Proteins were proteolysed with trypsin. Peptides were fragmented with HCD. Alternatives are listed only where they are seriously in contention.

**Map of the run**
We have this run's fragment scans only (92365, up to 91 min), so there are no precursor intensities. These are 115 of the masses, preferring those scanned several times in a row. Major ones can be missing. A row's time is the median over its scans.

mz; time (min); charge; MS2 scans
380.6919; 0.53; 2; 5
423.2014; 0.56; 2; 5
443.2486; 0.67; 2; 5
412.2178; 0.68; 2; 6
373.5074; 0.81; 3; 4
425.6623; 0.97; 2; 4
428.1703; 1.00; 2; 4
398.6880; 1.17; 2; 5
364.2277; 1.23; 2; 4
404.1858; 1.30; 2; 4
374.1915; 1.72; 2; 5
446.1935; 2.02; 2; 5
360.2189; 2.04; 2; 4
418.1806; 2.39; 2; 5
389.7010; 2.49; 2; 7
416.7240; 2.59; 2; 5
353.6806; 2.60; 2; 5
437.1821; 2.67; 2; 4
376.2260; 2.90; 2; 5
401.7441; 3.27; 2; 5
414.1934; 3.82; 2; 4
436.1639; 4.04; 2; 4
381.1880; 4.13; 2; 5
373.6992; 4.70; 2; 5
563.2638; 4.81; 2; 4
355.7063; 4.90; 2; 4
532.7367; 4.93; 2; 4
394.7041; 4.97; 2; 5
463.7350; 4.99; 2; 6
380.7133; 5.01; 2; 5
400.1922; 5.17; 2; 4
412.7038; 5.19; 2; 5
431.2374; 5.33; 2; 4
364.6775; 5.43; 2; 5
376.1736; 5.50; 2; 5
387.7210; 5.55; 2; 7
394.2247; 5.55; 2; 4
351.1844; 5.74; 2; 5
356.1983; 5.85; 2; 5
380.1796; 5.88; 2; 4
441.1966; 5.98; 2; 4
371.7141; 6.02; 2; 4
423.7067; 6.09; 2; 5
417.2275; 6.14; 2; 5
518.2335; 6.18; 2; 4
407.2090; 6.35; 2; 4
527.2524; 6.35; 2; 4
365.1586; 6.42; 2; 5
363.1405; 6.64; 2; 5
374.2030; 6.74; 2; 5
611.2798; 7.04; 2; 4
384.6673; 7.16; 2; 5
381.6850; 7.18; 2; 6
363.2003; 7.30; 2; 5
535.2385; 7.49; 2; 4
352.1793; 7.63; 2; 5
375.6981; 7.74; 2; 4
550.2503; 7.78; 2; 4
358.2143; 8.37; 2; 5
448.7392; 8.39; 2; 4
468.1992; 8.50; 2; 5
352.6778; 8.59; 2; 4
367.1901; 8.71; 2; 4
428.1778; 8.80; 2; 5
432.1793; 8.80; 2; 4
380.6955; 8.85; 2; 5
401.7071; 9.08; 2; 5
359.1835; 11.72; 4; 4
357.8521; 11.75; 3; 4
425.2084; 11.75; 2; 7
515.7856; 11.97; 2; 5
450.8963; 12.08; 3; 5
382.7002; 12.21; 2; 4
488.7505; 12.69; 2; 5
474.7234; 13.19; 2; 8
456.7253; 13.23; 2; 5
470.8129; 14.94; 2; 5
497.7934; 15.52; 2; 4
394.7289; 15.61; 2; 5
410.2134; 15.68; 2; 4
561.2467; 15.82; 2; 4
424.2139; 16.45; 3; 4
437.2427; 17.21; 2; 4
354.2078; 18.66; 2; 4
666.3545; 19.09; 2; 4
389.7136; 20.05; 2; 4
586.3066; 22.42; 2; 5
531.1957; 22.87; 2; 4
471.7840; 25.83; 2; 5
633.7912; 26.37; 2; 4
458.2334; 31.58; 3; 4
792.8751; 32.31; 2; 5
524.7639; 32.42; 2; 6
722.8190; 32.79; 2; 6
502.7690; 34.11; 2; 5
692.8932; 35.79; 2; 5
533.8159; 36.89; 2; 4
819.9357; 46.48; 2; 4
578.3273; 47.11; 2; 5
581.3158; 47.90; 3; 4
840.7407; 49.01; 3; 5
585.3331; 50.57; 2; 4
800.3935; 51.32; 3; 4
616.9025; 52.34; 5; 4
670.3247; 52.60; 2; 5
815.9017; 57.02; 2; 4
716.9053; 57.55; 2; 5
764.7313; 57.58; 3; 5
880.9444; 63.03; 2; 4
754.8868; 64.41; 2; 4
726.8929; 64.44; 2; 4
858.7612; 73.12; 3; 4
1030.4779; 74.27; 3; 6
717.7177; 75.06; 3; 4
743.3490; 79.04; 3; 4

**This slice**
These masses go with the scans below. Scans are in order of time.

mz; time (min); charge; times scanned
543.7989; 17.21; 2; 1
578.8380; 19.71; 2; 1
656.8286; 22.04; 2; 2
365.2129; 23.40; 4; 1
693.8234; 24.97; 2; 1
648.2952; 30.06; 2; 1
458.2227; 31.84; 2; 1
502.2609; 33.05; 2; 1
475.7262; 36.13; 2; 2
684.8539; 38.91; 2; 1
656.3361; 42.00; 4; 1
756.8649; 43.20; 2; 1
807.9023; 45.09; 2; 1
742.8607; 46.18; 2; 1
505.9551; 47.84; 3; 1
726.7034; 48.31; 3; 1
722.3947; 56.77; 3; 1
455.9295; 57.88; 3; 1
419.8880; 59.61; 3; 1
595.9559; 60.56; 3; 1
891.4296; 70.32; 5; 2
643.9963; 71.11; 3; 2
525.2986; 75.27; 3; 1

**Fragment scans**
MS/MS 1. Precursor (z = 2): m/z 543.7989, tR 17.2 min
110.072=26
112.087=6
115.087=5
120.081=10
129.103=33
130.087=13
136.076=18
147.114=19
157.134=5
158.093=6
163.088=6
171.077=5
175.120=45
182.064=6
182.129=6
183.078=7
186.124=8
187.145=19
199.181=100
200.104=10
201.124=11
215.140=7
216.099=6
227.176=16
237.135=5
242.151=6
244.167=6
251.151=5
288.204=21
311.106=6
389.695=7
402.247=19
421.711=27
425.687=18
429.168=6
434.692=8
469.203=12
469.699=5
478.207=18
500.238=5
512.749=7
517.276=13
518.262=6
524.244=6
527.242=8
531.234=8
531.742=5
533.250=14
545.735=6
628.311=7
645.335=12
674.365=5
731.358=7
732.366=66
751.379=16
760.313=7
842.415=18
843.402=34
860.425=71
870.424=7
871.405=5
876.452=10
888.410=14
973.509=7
Top candidate: LIQSQDNIR
Estimated confidence: 0.99
Marked peaks: 175.120 = y1 | 288.204 = y2 | 402.247 = y3 | 517.276 = y4 | 645.335 = y5 | 732.366 = y6 | 860.425 = y7 | 973.509 = y8 | 227.176 = b2 | 158.093 = y1-NH3 | 628.311 = y5-NH3 | 842.415 = y7-H2O | 843.402 = y7-NH3 | 421.711 = y7-H2O++ | 199.181 = a2 | 216.099 = QS internal | 242.151 = IQ internal | 112.087 = Imm-R-NH3

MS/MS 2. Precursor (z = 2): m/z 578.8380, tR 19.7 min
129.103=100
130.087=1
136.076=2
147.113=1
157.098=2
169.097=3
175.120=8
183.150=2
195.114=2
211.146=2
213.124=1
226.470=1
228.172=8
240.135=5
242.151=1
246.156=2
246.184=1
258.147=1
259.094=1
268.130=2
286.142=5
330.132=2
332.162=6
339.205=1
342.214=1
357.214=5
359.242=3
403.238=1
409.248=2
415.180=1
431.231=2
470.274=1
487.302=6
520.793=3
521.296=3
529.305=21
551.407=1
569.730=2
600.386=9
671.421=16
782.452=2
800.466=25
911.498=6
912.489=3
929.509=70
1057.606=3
Top candidate: VKEEALQLAR
Estimated confidence: 0.99
Marked peaks: 175.120 = y1 | 246.156 = y2 | 359.242 = y3 | 487.302 = y4 | 600.386 = y5 | 671.421 = y6 | 800.466 = y7 | 929.509 = y8 | 1057.606 = y9 | 529.305 = y9++ | 228.172 = b2 | 357.214 = b3 | 342.214 = y3-NH3 | 470.274 = y4-NH3 | 782.452 = y7-H2O | 911.498 = y8-H2O | 912.489 = y8-NH3 | 520.793 = y9-NH3++ | 211.146 = b2-NH3 | 339.205 = b3-H2O | 240.135 = KE-H2O internal | 242.151 = LQ internal | 258.147 = KE internal | 259.094 = EE internal | 330.132 = EEA internal | 521.296 = y9-NH3++ 13C

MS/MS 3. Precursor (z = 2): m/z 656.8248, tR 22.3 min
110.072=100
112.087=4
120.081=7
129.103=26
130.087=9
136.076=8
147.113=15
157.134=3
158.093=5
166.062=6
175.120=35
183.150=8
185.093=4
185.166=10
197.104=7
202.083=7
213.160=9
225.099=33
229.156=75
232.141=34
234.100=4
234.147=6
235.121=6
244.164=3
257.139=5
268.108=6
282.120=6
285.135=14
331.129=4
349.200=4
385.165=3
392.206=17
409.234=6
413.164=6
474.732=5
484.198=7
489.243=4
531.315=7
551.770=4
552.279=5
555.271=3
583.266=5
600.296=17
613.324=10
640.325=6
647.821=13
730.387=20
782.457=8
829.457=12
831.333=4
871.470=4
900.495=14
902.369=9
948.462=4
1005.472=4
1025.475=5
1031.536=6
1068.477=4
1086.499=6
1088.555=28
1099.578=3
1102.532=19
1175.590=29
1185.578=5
Top candidate: HSGMAVAGLAADGR
Estimated confidence: 0.99
Marked peaks: 175.120 = y1 | 232.141 = y2 | 489.243 = y5 | 730.387 = y8 | 829.457 = y9 | 900.495 = y10 | 1031.536 = y11 | 1088.555 = y12 | 1175.590 = y13 | 225.099 = b2 | 282.120 = b3 | 413.164 = b4 | 484.198 = b5 | 583.266 = b6 | 158.093 = y1-NH3 | 197.104 = a2 | 385.165 = a4 | 555.271 = a6 | 647.821 = parent-H2O++ | 110.072 = Imm-H | 112.087 = Imm-R-NH3

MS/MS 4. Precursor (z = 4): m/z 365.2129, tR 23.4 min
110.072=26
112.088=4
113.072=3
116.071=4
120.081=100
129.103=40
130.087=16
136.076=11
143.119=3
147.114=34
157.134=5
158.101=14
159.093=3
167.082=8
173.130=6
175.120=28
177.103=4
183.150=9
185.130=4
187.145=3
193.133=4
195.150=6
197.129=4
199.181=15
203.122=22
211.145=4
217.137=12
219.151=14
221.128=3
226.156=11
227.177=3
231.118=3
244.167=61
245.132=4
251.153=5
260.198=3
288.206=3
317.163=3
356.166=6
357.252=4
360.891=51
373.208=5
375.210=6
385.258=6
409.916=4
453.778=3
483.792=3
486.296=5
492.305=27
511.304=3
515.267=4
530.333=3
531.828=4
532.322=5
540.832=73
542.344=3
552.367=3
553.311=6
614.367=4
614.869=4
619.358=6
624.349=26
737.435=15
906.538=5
Top candidate: MVFPGLK(me3)KPQDR
Estimated confidence: 0.20
Alternative assignments: MVFPGLKK(me3)PQDR, probability 0.20
Too few site-determining ions to place the modification firmly.
Marked peaks, assuming the first: 175.120 = y1 | 492.305 = y8++ | 540.832 = y9++ | 360.891 = y9+++ | 614.367 = y10++ | 409.916 = y10+++ | 231.118 = b2 | 483.792 = y8-NH3++ | 531.828 = y9-H2O++ | 532.322 = y9-NH3++ | 203.122 = a2 | 217.137 = FP-CO internal | 226.156 = KP internal | 245.132 = FP internal | 112.088 = Imm-R-NH3 | 120.081 = Imm-F | 614.869 = y10++ 13C

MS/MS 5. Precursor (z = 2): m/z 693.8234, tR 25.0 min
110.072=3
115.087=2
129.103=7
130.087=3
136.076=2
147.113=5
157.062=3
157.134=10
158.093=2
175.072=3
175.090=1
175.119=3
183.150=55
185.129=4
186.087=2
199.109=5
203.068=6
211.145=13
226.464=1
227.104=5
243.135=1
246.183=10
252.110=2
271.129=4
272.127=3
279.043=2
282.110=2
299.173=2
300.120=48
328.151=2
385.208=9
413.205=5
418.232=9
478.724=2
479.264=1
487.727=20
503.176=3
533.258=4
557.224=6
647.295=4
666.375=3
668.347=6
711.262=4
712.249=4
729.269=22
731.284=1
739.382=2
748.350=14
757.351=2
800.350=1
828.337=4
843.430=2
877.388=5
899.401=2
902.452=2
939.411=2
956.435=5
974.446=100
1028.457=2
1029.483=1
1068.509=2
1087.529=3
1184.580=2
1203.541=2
Top candidate: SDPIPETNDGDVK
Estimated confidence: 0.99
Marked peaks: 147.113 = y1 | 246.183 = y2 | 418.232 = y4 | 533.258 = y5 | 647.295 = y6 | 748.350 = y7 | 877.388 = y8 | 974.446 = y9 | 487.727 = y9++ | 1087.529 = y10 | 1184.580 = y11 | 203.068 = b2 | 300.120 = b3 | 413.205 = b4 | 129.103 = y1-H2O | 130.087 = y1-NH3 | 956.435 = y9-H2O | 478.724 = y9-H2O++ | 282.110 = b3-H2O | 175.072 = a2 | 272.127 = a3 | 385.208 = a4 | 183.150 = PI-CO internal | 199.109 = PE-CO internal | 211.145 = PI internal | 227.104 = PE internal | 328.151 = PET internal | 557.224 = PETND internal

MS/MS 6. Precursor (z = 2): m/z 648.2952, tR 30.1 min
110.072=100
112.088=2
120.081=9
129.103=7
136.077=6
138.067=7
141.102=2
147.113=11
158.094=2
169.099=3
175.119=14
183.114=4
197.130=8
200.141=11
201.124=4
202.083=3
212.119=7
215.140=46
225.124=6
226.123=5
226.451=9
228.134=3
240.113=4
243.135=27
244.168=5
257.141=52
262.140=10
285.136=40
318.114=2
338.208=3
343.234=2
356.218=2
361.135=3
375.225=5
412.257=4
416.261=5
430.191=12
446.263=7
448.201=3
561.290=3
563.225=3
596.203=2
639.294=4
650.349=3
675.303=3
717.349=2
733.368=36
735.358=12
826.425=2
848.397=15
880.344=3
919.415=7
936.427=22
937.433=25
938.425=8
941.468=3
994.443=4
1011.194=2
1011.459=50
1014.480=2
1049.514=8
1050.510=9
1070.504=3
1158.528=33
Top candidate: HFYDGMEIQR
Estimated confidence: 0.99
Marked peaks: 175.119 = y1 | 416.261 = y3 | 733.368 = y6 | 848.397 = y7 | 1011.459 = y8 | 1158.528 = y9 | 285.136 = b2 | 448.201 = b3 | 563.225 = b4 | 158.094 = y1-NH3 | 994.443 = y8-NH3 | 430.191 = b3-H2O | 257.141 = a2 | 639.294 = parent-H2O++ | 215.140 = EI-CO internal | 225.124 = EI-H2O internal | 243.135 = EI internal | 318.114 = GME internal | 110.072 = Imm-H | 112.088 = Imm-R-NH3 | 120.081 = Imm-F | 136.077 = Imm-Y

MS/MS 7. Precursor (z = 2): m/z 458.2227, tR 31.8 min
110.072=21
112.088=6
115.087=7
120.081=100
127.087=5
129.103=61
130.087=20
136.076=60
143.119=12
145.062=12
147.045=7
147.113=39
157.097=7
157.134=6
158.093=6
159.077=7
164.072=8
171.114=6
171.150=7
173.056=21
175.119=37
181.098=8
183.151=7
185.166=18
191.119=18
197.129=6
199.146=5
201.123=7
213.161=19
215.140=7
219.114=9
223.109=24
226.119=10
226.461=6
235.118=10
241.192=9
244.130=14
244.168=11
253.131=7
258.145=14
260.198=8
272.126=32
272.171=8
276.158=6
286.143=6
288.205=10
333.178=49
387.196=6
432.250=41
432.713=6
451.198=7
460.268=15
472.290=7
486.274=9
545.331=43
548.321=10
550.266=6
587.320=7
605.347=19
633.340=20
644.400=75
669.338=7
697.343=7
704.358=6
Top candidate: FAFVEM(ox)R
Estimated confidence: 0.95
Marked peaks: 175.119 = y1 | 451.198 = y3 | 550.266 = y4 | 697.343 = y5 | 219.114 = b2 | 158.093 = y1-NH3 | 633.340 = y5-CH4SO | 191.119 = a2 | 112.088 = Imm-R-NH3 | 120.081 = Imm-F

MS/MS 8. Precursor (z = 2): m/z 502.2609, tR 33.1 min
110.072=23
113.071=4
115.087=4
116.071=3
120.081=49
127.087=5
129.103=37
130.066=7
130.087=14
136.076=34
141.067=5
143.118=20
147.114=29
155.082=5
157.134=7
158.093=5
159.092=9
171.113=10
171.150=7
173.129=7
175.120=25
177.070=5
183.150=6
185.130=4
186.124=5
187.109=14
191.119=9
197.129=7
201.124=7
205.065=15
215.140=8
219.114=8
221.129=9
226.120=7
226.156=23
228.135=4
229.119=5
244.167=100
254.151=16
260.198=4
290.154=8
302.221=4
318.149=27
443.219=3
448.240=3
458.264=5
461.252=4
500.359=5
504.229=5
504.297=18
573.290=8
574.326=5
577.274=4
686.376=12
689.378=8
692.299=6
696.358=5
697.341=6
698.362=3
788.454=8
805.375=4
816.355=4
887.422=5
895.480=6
Top candidate: M(ox)GIIDVDPK
Estimated confidence: 0.99
Marked peaks: 147.114 = y1 | 244.167 = y2 | 458.264 = y4 | 573.290 = y5 | 686.376 = y6 | 205.065 = b2 | 318.149 = b3 | 129.103 = y1-H2O | 130.087 = y1-NH3 | 226.156 = y2-H2O | 141.067 = b2-CH4SO | 254.151 = b3-CH4SO | 696.358 = b7-CH4SO | 177.070 = a2 | 290.154 = a3 | 443.219 = IDVD internal

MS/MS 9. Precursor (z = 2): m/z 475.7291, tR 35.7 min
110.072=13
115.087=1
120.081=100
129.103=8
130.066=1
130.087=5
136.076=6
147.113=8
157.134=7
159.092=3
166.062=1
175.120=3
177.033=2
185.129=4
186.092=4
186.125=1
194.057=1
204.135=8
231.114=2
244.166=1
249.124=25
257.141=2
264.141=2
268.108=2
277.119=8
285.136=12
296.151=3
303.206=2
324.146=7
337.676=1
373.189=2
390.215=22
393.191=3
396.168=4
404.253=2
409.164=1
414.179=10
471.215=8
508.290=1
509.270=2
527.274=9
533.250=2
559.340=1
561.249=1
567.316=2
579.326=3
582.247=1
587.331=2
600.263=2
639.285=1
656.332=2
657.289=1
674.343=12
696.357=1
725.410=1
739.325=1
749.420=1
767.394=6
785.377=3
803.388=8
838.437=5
Top candidate: FEFHWGK
Estimated confidence: 0.99
Marked peaks: 147.113 = y1 | 204.135 = y2 | 390.215 = y3 | 527.274 = y4 | 264.141 = y4++ | 674.343 = y5 | 337.676 = y5++ | 803.388 = y6 | 277.119 = b2 | 561.249 = b4 | 129.103 = y1-H2O | 130.087 = y1-NH3 | 186.125 = y2-H2O | 373.189 = y3-NH3 | 785.377 = y6-H2O | 393.191 = y6-H2O++ | 249.124 = a2 | 533.250 = a4 | 257.141 = FH-CO internal | 285.136 = FH internal | 296.151 = HW-CO internal | 324.146 = HW internal | 396.168 = EFH-H2O internal | 414.179 = EFH internal | 471.215 = FHW internal | 600.263 = EFHW internal | 110.072 = Imm-H | 120.081 = Imm-F | 159.092 = Imm-W

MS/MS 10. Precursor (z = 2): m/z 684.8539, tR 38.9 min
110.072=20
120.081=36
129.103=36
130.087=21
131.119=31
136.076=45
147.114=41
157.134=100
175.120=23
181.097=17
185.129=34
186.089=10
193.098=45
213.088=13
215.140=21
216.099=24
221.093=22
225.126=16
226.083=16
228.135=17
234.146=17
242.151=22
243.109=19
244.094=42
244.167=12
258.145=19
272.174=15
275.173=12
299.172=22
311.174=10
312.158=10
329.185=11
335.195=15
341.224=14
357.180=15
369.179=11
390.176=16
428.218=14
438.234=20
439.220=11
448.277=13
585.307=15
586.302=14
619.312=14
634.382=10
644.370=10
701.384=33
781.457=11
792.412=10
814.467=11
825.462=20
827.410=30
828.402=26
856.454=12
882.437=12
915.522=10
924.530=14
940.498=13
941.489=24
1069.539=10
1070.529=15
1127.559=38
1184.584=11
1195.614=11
Top candidate: IQGSSDFSVLTSK
Estimated confidence: 0.99
Marked peaks: 147.114 = y1 | 234.146 = y2 | 335.195 = y3 | 448.277 = y4 | 634.382 = y6 | 781.457 = y7 | 1070.529 = y10 | 1127.559 = y11 | 242.151 = b2 | 299.172 = b3 | 129.103 = y1-H2O | 130.087 = y1-NH3 | 619.312 = y12-H2O++ | 225.126 = b2-NH3 | 369.179 = b4-NH3 | 120.081 = Imm-F
Apparently also in the isolation window: ALNEINQFYQK [z=2] - 185.129 = b2 | 275.173 = y2 | 428.218 = b4 | 438.234 = y3 | 585.307 = y4 | 827.410 = y6 | 940.498 = y7 | 1069.539 = y8

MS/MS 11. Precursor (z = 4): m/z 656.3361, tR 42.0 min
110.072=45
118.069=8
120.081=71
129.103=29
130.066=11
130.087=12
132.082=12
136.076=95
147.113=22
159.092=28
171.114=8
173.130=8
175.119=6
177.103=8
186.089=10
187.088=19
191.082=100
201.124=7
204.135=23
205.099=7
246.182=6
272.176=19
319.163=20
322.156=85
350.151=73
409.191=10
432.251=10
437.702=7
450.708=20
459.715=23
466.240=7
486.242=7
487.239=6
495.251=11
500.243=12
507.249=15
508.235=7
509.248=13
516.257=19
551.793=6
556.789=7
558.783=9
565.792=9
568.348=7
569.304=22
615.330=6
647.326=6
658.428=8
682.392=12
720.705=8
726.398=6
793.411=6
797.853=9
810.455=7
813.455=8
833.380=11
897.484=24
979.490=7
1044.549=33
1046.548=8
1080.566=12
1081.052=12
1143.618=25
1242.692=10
Top candidate: YWIGGAANHATHTVVFSQLHIDGK
Estimated confidence: 0.99
Marked peaks: 147.113 = y1 | 204.135 = y2 | 319.163 = y3 | 432.251 = y4 | 569.304 = y5 | 682.392 = y6 | 810.455 = y7 | 897.484 = y8 | 1044.549 = y9 | 1143.618 = y10 | 1242.692 = y11 | 720.705 = y21+++ | 350.151 = b2 | 129.103 = y1-H2O | 130.087 = y1-NH3 | 322.156 = a2 | 171.114 = IG internal | 173.130 = TV-CO internal | 186.089 = AN internal | 201.124 = TV internal | 466.240 = SQLH internal | 110.072 = Imm-H | 120.081 = Imm-F | 136.076 = Imm-Y | 159.092 = Imm-W

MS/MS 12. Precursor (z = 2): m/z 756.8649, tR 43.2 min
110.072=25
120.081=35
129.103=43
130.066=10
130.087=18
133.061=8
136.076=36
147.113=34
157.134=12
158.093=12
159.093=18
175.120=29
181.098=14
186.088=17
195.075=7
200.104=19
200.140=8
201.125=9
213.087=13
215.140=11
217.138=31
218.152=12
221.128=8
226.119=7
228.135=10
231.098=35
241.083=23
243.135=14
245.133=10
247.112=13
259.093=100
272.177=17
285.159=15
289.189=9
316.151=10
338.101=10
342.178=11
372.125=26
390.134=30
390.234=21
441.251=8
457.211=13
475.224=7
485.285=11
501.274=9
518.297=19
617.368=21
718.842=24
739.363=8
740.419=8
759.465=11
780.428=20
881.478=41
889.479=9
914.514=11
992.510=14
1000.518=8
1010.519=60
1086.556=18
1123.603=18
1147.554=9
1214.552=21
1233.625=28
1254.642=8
Top candidate: EEMIETYVQTAAK
Estimated confidence: 0.99
Marked peaks: 147.113 = y1 | 218.152 = y2 | 289.189 = y3 | 390.234 = y4 | 518.297 = y5 | 617.368 = y6 | 780.428 = y7 | 881.478 = y8 | 1010.519 = y9 | 1123.603 = y10 | 1254.642 = y11 | 259.093 = b2 | 390.134 = b3 | 129.103 = y1-H2O | 130.087 = y1-NH3 | 200.140 = y2-H2O | 201.125 = y2-NH3 | 501.274 = y5-NH3 | 992.510 = y9-H2O | 241.083 = b2-H2O | 372.125 = b3-H2O | 231.098 = a2 | 215.140 = IE-CO internal | 217.138 = MI-CO internal | 228.135 = VQ internal | 243.135 = IE internal | 245.133 = MI internal | 475.224 = MIET internal | 136.076 = Imm-Y

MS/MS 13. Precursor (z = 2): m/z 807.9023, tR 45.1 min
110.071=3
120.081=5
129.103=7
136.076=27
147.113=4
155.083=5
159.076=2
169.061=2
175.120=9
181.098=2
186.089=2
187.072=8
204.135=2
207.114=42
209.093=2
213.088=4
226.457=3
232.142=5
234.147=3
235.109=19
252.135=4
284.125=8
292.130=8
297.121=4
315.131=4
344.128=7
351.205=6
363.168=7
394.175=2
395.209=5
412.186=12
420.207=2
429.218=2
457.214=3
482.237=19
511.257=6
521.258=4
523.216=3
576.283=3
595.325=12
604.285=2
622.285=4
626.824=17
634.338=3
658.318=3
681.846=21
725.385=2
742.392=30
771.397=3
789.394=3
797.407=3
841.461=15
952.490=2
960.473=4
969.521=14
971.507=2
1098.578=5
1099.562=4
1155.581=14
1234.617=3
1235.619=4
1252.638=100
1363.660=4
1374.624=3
Top candidate: AYQPGEQVFISYGR
Estimated confidence: 0.99
Marked peaks: 175.120 = y1 | 232.142 = y2 | 395.209 = y3 | 482.237 = y4 | 595.325 = y5 | 742.392 = y6 | 841.461 = y7 | 969.521 = y8 | 1155.581 = y10 | 1252.638 = y11 | 626.824 = y11++ | 235.109 = b2 | 363.168 = b3 | 952.490 = y8-NH3 | 1234.617 = y11-H2O | 1235.619 = y11-NH3 | 1363.660 = y12-NH3 | 681.846 = y12-H2O++ | 207.114 = a2 | 155.083 = PG internal | 159.076 = GE-CO internal | 169.061 = GE-H2O internal | 187.072 = GE internal | 284.125 = PGE internal | 292.130 = YQ internal | 297.121 = GEQ-H2O internal | 315.131 = GEQ internal | 412.186 = QPGE internal | 511.257 = FISY internal | 658.318 = PGEQVF internal | 120.081 = Imm-F | 136.076 = Imm-Y

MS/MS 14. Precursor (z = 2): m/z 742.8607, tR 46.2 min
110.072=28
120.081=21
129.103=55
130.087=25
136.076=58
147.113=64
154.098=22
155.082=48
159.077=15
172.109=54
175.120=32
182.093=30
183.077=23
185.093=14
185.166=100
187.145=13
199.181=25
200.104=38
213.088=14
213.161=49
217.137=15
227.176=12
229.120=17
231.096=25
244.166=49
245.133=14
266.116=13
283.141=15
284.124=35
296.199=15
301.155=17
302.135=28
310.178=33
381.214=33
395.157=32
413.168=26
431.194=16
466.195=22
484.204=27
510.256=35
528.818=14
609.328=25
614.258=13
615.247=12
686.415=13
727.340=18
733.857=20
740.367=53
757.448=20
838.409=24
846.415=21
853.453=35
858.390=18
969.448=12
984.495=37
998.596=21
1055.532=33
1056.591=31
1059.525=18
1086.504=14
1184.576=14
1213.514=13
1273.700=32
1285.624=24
Top candidate: QATEAMIMVEAYK
Estimated confidence: 0.99
Marked peaks: 147.113 = y1 | 310.178 = y2 | 381.214 = y3 | 510.256 = y4 | 609.328 = y5 | 740.367 = y6 | 853.453 = y7 | 984.495 = y8 | 1055.532 = y9 | 1184.576 = y10 | 1285.624 = y11 | 200.104 = b2 | 301.155 = b3 | 129.103 = y1-H2O | 130.087 = y1-NH3 | 182.093 = b2-H2O | 183.077 = b2-NH3 | 283.141 = b3-H2O | 284.124 = b3-NH3 | 413.168 = b4-NH3 | 484.204 = b5-NH3 | 614.258 = b6-H2O | 615.247 = b6-NH3 | 858.390 = b8-H2O | 1086.504 = b10-H2O | 172.109 = a2 | 733.857 = parent-H2O++ | 217.137 = MI-CO internal | 229.120 = VE internal | 245.133 = MI internal | 302.135 = ATE internal | 136.076 = Imm-Y

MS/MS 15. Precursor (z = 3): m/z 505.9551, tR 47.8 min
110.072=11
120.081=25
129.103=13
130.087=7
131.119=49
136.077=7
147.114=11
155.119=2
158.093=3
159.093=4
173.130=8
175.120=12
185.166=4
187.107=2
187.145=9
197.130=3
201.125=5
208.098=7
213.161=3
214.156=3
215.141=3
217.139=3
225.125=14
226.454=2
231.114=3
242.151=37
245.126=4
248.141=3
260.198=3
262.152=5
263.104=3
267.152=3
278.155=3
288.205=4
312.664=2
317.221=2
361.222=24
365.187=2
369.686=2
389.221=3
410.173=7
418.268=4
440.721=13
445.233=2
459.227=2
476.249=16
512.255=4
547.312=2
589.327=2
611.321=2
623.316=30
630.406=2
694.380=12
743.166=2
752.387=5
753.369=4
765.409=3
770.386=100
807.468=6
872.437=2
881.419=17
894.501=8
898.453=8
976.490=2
Top candidate: TLIVLSHYLETAR
Estimated confidence: 0.90
Marked peaks: 175.120 = y1 | 476.249 = y4 | 589.327 = y5 | 445.233 = y7++ | 976.490 = y8 | 215.141 = b2 | 158.093 = y1-NH3 | 459.227 = y4-NH3 | 872.437 = y7-NH3 | 197.130 = b2-H2O | 187.145 = a2 | 110.072 = Imm-H | 136.077 = Imm-Y

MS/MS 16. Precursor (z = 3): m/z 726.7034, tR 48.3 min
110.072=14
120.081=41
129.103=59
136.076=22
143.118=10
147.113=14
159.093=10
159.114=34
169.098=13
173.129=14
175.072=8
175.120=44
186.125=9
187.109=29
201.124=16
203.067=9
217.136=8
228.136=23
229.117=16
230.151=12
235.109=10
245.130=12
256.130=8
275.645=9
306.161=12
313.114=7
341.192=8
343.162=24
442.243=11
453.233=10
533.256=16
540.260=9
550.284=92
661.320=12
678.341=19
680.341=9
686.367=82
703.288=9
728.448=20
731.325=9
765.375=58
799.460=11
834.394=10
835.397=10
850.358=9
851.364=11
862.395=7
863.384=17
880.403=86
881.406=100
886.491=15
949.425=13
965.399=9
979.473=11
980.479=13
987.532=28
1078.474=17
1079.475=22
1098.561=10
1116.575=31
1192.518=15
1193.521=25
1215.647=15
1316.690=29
Top candidate: VSSDSTATITVETSLPFTGHK
Estimated confidence: 0.99
Marked peaks: 147.113 = y1 | 341.192 = y3 | 442.243 = y4 | 686.367 = y6 | 886.491 = y8 | 987.532 = y9 | 1116.575 = y10 | 1215.647 = y11 | 1316.690 = y12 | 187.109 = b2 | 129.103 = y1-H2O | 1098.561 = y10-H2O | 550.284 = y10-NH3++ | 169.098 = b2-H2O | 256.130 = b3-H2O | 731.325 = b8-H2O | 159.114 = a2 | 540.260 = PFTGH internal | 110.072 = Imm-H | 120.081 = Imm-F

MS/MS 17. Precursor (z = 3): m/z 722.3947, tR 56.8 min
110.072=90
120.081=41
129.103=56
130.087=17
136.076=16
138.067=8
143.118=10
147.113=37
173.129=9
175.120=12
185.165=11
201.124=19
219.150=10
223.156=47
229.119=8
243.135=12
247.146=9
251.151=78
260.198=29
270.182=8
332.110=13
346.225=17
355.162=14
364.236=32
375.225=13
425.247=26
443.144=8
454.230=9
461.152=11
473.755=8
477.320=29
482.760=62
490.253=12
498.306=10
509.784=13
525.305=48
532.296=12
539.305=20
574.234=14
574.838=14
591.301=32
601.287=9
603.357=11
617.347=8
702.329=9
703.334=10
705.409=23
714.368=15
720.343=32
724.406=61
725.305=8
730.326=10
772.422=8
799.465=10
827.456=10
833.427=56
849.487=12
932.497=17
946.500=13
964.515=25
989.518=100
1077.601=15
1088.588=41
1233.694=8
Top candidate: HLILKEDDIVGVLETDDIK
Estimated confidence: 0.99
Marked peaks: 147.113 = y1 | 260.198 = y2 | 375.225 = y3 | 490.253 = y4 | 591.301 = y5 | 720.343 = y6 | 833.427 = y7 | 932.497 = y8 | 989.518 = y9 | 1088.588 = y10 | 251.151 = b2 | 364.236 = b3 | 477.320 = b4 | 849.487 = b7 | 425.247 = b7++ | 964.515 = b8 | 482.760 = b8++ | 1077.601 = b9 | 539.305 = b9++ | 1233.694 = b11 | 617.347 = b11++ | 129.103 = y1-H2O | 130.087 = y1-NH3 | 702.329 = y6-H2O | 346.225 = b3-H2O | 946.500 = b8-H2O | 473.755 = b8-H2O++ | 223.156 = a2 | 201.124 = DI-CO internal | 229.119 = DI internal | 243.135 = LE internal | 270.182 = IVG internal | 332.110 = TDD internal | 461.152 = ETDD internal | 110.072 = Imm-H

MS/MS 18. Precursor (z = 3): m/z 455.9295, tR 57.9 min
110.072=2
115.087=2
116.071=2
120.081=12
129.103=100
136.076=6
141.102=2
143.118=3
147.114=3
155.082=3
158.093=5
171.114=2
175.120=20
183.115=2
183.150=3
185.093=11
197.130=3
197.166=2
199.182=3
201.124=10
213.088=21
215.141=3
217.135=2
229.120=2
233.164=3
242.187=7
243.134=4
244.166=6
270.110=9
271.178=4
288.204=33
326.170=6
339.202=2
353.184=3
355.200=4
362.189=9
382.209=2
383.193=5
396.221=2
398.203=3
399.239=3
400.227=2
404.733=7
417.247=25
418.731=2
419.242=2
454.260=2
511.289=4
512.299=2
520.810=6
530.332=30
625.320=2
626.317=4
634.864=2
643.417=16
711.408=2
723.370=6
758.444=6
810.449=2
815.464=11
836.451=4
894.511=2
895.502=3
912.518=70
Top candidate: PDLKPGDIIELR
Estimated confidence: 0.99
Marked peaks: 175.120 = y1 | 288.204 = y2 | 417.247 = y3 | 530.332 = y4 | 643.417 = y5 | 758.444 = y6 | 815.464 = y7 | 912.518 = y8 | 520.810 = y9++ | 634.864 = y11++ | 213.088 = b2 | 326.170 = b3 | 723.370 = b7 | 362.189 = b7++ | 836.451 = b8 | 418.731 = b8++ | 158.093 = y1-NH3 | 271.178 = y2-NH3 | 399.239 = y3-H2O | 894.511 = y8-H2O | 512.299 = y9-NH3++ | 353.184 = b7-H2O++ | 185.093 = a2 | 155.082 = PG internal | 201.124 = DL-CO internal | 215.141 = IE-CO internal | 229.120 = DL internal | 242.187 = LK internal | 243.134 = IE internal | 270.110 = PGD internal | 383.193 = PGDI internal | 398.203 = KPGD internal | 625.320 = PGDIIE internal

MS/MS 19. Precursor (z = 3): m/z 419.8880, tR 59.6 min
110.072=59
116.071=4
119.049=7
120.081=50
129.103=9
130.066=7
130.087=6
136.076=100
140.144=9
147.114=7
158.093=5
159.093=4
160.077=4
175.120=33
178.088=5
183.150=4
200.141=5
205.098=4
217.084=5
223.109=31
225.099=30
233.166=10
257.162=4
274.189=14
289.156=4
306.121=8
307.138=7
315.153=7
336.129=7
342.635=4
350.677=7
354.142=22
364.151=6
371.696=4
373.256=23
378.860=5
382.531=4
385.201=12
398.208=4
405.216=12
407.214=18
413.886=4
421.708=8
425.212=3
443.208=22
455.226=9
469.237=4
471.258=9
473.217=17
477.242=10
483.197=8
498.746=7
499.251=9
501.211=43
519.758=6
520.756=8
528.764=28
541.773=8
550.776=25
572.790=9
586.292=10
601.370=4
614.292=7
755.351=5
Top candidate: LFGVTTLDVVR plus a calcium ion in place of two protons (+37.947 Da), site not determined
Estimated confidence: 0.65
Marked peaks: 175.120 = y1 | 274.189 = y2 | 373.256 = y3 | 499.251 = y9++ | 572.790 = y10++ | 158.093 = y1-NH3 | 257.162 = y2-NH3 | 233.166 = a2 | 413.886 = parent-H2O+++ | 120.081 = Imm-F

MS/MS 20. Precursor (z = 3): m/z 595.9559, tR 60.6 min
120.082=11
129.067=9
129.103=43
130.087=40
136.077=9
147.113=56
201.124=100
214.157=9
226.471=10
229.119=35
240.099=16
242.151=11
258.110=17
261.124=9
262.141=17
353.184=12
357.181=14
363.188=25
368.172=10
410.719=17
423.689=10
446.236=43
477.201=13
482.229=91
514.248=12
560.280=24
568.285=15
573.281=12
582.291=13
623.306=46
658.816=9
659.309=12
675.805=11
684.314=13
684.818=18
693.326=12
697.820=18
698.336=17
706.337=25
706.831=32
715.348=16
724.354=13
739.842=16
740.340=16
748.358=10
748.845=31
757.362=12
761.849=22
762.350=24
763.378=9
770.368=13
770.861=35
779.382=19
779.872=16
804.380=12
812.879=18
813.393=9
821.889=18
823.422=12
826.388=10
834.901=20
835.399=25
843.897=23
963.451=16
Top candidate: VEQLLNLDVTPYTDK plus a calcium ion in place of two protons (+37.947 Da), site not determined
Estimated confidence: 0.90
Marked peaks: 147.113 = y1 | 262.141 = y2 | 363.188 = y3 | 623.306 = y5 | 724.354 = y6 | 823.422 = y7 | 715.348 = y12++ | 779.382 = y13++ | 843.897 = y14++ | 229.119 = b2 | 357.181 = b3 | 963.451 = b8 | 129.103 = y1-H2O | 130.087 = y1-NH3 | 706.337 = y6-H2O | 706.831 = y12-NH3++ | 770.368 = y13-H2O++ | 770.861 = y13-NH3++ | 834.901 = y14-H2O++ | 201.124 = a2 | 214.157 = QL-CO internal | 240.099 = EQ-H2O internal | 242.151 = QL internal | 258.110 = EQ internal | 261.124 = PY internal | 477.201 = PYTD internal | 136.077 = Imm-Y | 835.399 = y14-H2O++ 13C

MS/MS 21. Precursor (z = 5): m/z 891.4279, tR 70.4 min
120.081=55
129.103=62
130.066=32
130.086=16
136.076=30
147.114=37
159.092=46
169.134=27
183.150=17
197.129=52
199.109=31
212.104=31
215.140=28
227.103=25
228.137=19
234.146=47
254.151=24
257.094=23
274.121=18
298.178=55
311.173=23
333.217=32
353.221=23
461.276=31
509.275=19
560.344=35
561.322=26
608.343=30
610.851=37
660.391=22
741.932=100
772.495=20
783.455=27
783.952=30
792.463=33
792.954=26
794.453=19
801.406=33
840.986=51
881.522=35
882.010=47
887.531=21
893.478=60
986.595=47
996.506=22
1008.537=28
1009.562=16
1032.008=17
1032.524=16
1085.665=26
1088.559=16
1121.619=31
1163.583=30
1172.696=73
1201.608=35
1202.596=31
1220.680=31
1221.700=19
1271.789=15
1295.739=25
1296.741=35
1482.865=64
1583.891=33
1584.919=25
Top candidate: not identified
A peptide near this m/z would explain some peaks: VPTPNVSVVDLVVQVSK [z=2] - 147.114 = y1 | 197.129 = b2 | 234.146 = y2 | 298.178 = b3 | 461.276 = y4 | 509.275 = b5 | 560.344 = y5 | 608.343 = b6 | 772.495 = y7 | 1008.537 = b10 | 1121.619 = b11 | 1172.696 = y11 | 1220.680 = b12 | 1583.891 = y15

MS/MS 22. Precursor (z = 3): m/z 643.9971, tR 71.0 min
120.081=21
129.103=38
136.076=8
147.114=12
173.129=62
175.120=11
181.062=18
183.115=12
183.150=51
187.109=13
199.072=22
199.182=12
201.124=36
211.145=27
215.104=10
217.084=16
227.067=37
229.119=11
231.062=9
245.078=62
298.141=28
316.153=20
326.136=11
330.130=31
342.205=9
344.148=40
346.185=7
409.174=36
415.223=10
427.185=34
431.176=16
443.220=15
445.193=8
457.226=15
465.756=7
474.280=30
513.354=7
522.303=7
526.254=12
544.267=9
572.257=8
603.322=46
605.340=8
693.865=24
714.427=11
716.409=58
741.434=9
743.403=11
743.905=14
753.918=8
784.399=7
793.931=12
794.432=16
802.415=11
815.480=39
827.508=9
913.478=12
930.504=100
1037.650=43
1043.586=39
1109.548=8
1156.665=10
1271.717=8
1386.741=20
Top candidate: EDVTVDDLIDVIEGNRK
Estimated confidence: 0.99
Marked peaks: 147.114 = y1 | 474.280 = y4 | 603.322 = y5 | 716.409 = y6 | 815.480 = y7 | 930.504 = y8 | 465.756 = y8++ | 1043.586 = y9 | 522.303 = y9++ | 1156.665 = y10 | 1271.717 = y11 | 1386.741 = y12 | 693.865 = y12++ | 743.403 = y13++ | 793.931 = y14++ | 245.078 = b2 | 344.148 = b3 | 445.193 = b4 | 544.267 = b5 | 129.103 = y1-H2O | 913.478 = y8-NH3 | 227.067 = b2-H2O | 326.136 = b3-H2O | 427.185 = b4-H2O | 526.254 = b5-H2O | 217.084 = a2 | 316.153 = a3 | 173.129 = VT-CO internal | 183.115 = VT-H2O internal | 187.109 = DV-CO internal | 201.124 = VT internal | 215.104 = DV internal | 229.119 = DL internal | 231.062 = DD internal | 330.130 = VDD internal | 342.205 = DLI internal | 415.223 = DVTV internal | 431.176 = TVDD internal | 743.905 = y13++ 13C | 794.432 = y14++ 13C

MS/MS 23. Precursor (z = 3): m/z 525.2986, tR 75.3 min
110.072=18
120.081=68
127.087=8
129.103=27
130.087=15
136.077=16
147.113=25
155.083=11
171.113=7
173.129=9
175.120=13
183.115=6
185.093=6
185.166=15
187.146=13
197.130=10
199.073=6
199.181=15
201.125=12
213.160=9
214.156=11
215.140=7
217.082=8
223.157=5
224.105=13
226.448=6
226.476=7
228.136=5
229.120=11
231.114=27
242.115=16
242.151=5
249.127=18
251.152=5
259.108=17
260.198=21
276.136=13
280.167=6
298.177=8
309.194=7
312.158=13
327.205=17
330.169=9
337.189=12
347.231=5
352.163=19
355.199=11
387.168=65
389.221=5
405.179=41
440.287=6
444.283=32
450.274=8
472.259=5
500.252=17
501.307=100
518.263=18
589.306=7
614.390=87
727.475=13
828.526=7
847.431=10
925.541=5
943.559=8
Top candidate: EFQIIDTLIGPSLK
Estimated confidence: 0.99
Marked peaks: 147.113 = y1 | 260.198 = y2 | 347.231 = y3 | 444.283 = y4 | 501.307 = y5 | 614.390 = y6 | 727.475 = y7 | 828.526 = y8 | 943.559 = y9 | 405.179 = b3 | 518.263 = b4 | 847.431 = b7 | 129.103 = y1-H2O | 130.087 = y1-NH3 | 242.151 = y5-H2O++ | 925.541 = y9-H2O | 259.108 = b2-H2O | 387.168 = b3-H2O | 500.252 = b4-H2O | 249.127 = a2 | 127.087 = GP-CO internal | 155.083 = GP internal | 171.113 = IG internal | 173.129 = SL-CO internal | 183.115 = SL-H2O internal | 185.093 = PS internal | 187.146 = TL-CO internal | 197.130 = TL-H2O internal | 199.073 = DT-H2O internal | 201.125 = SL internal | 215.140 = TL internal | 217.082 = DT internal | 224.105 = GPS-H2O internal | 229.120 = ID internal | 242.115 = GPS internal | 276.136 = FQ internal | 280.167 = PSL-H2O internal | 298.177 = PSL internal | 312.158 = IDT-H2O internal | 330.169 = IDT internal | 355.199 = IGPS internal | 389.221 = FQI internal | 120.081 = Imm-F

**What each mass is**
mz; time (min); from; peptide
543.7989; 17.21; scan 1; LIQSQDNIR
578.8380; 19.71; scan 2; VKEEALQLAR
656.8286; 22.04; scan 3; HSGMAVAGLAADGR
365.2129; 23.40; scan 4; MVFPGLK(me3)KPQDR (only a guess)
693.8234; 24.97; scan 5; SDPIPETNDGDVK
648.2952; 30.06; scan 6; HFYDGMEIQR
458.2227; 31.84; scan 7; FAFVEM(ox)R
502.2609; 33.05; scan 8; M(ox)GIIDVDPK
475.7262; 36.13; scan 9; FEFHWGK
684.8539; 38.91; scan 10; IQGSSDFSVLTSK
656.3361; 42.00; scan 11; YWIGGAANHATHTVVFSQLHIDGK
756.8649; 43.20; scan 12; EEMIETYVQTAAK
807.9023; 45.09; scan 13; AYQPGEQVFISYGR
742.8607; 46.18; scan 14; QATEAMIMVEAYK
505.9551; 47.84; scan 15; TLIVLSHYLETAR
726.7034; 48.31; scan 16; VSSDSTATITVETSLPFTGHK
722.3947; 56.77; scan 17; HLILKEDDIVGVLETDDIK
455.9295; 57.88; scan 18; PDLKPGDIIELR
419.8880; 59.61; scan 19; LFGVTTLDVVR with a calcium ion in place of two protons (+37.947 Da) (unlocalised) (uncertain)
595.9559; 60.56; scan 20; VEQLLNLDVTPYTDK, carrying a calcium ion in place of two protons (+37.947 Da) at an undetermined site
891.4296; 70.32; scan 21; unlabelled
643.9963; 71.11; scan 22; EDVTVDDLIDVIEGNRK
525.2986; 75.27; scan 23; EFQIIDTLIGPSLK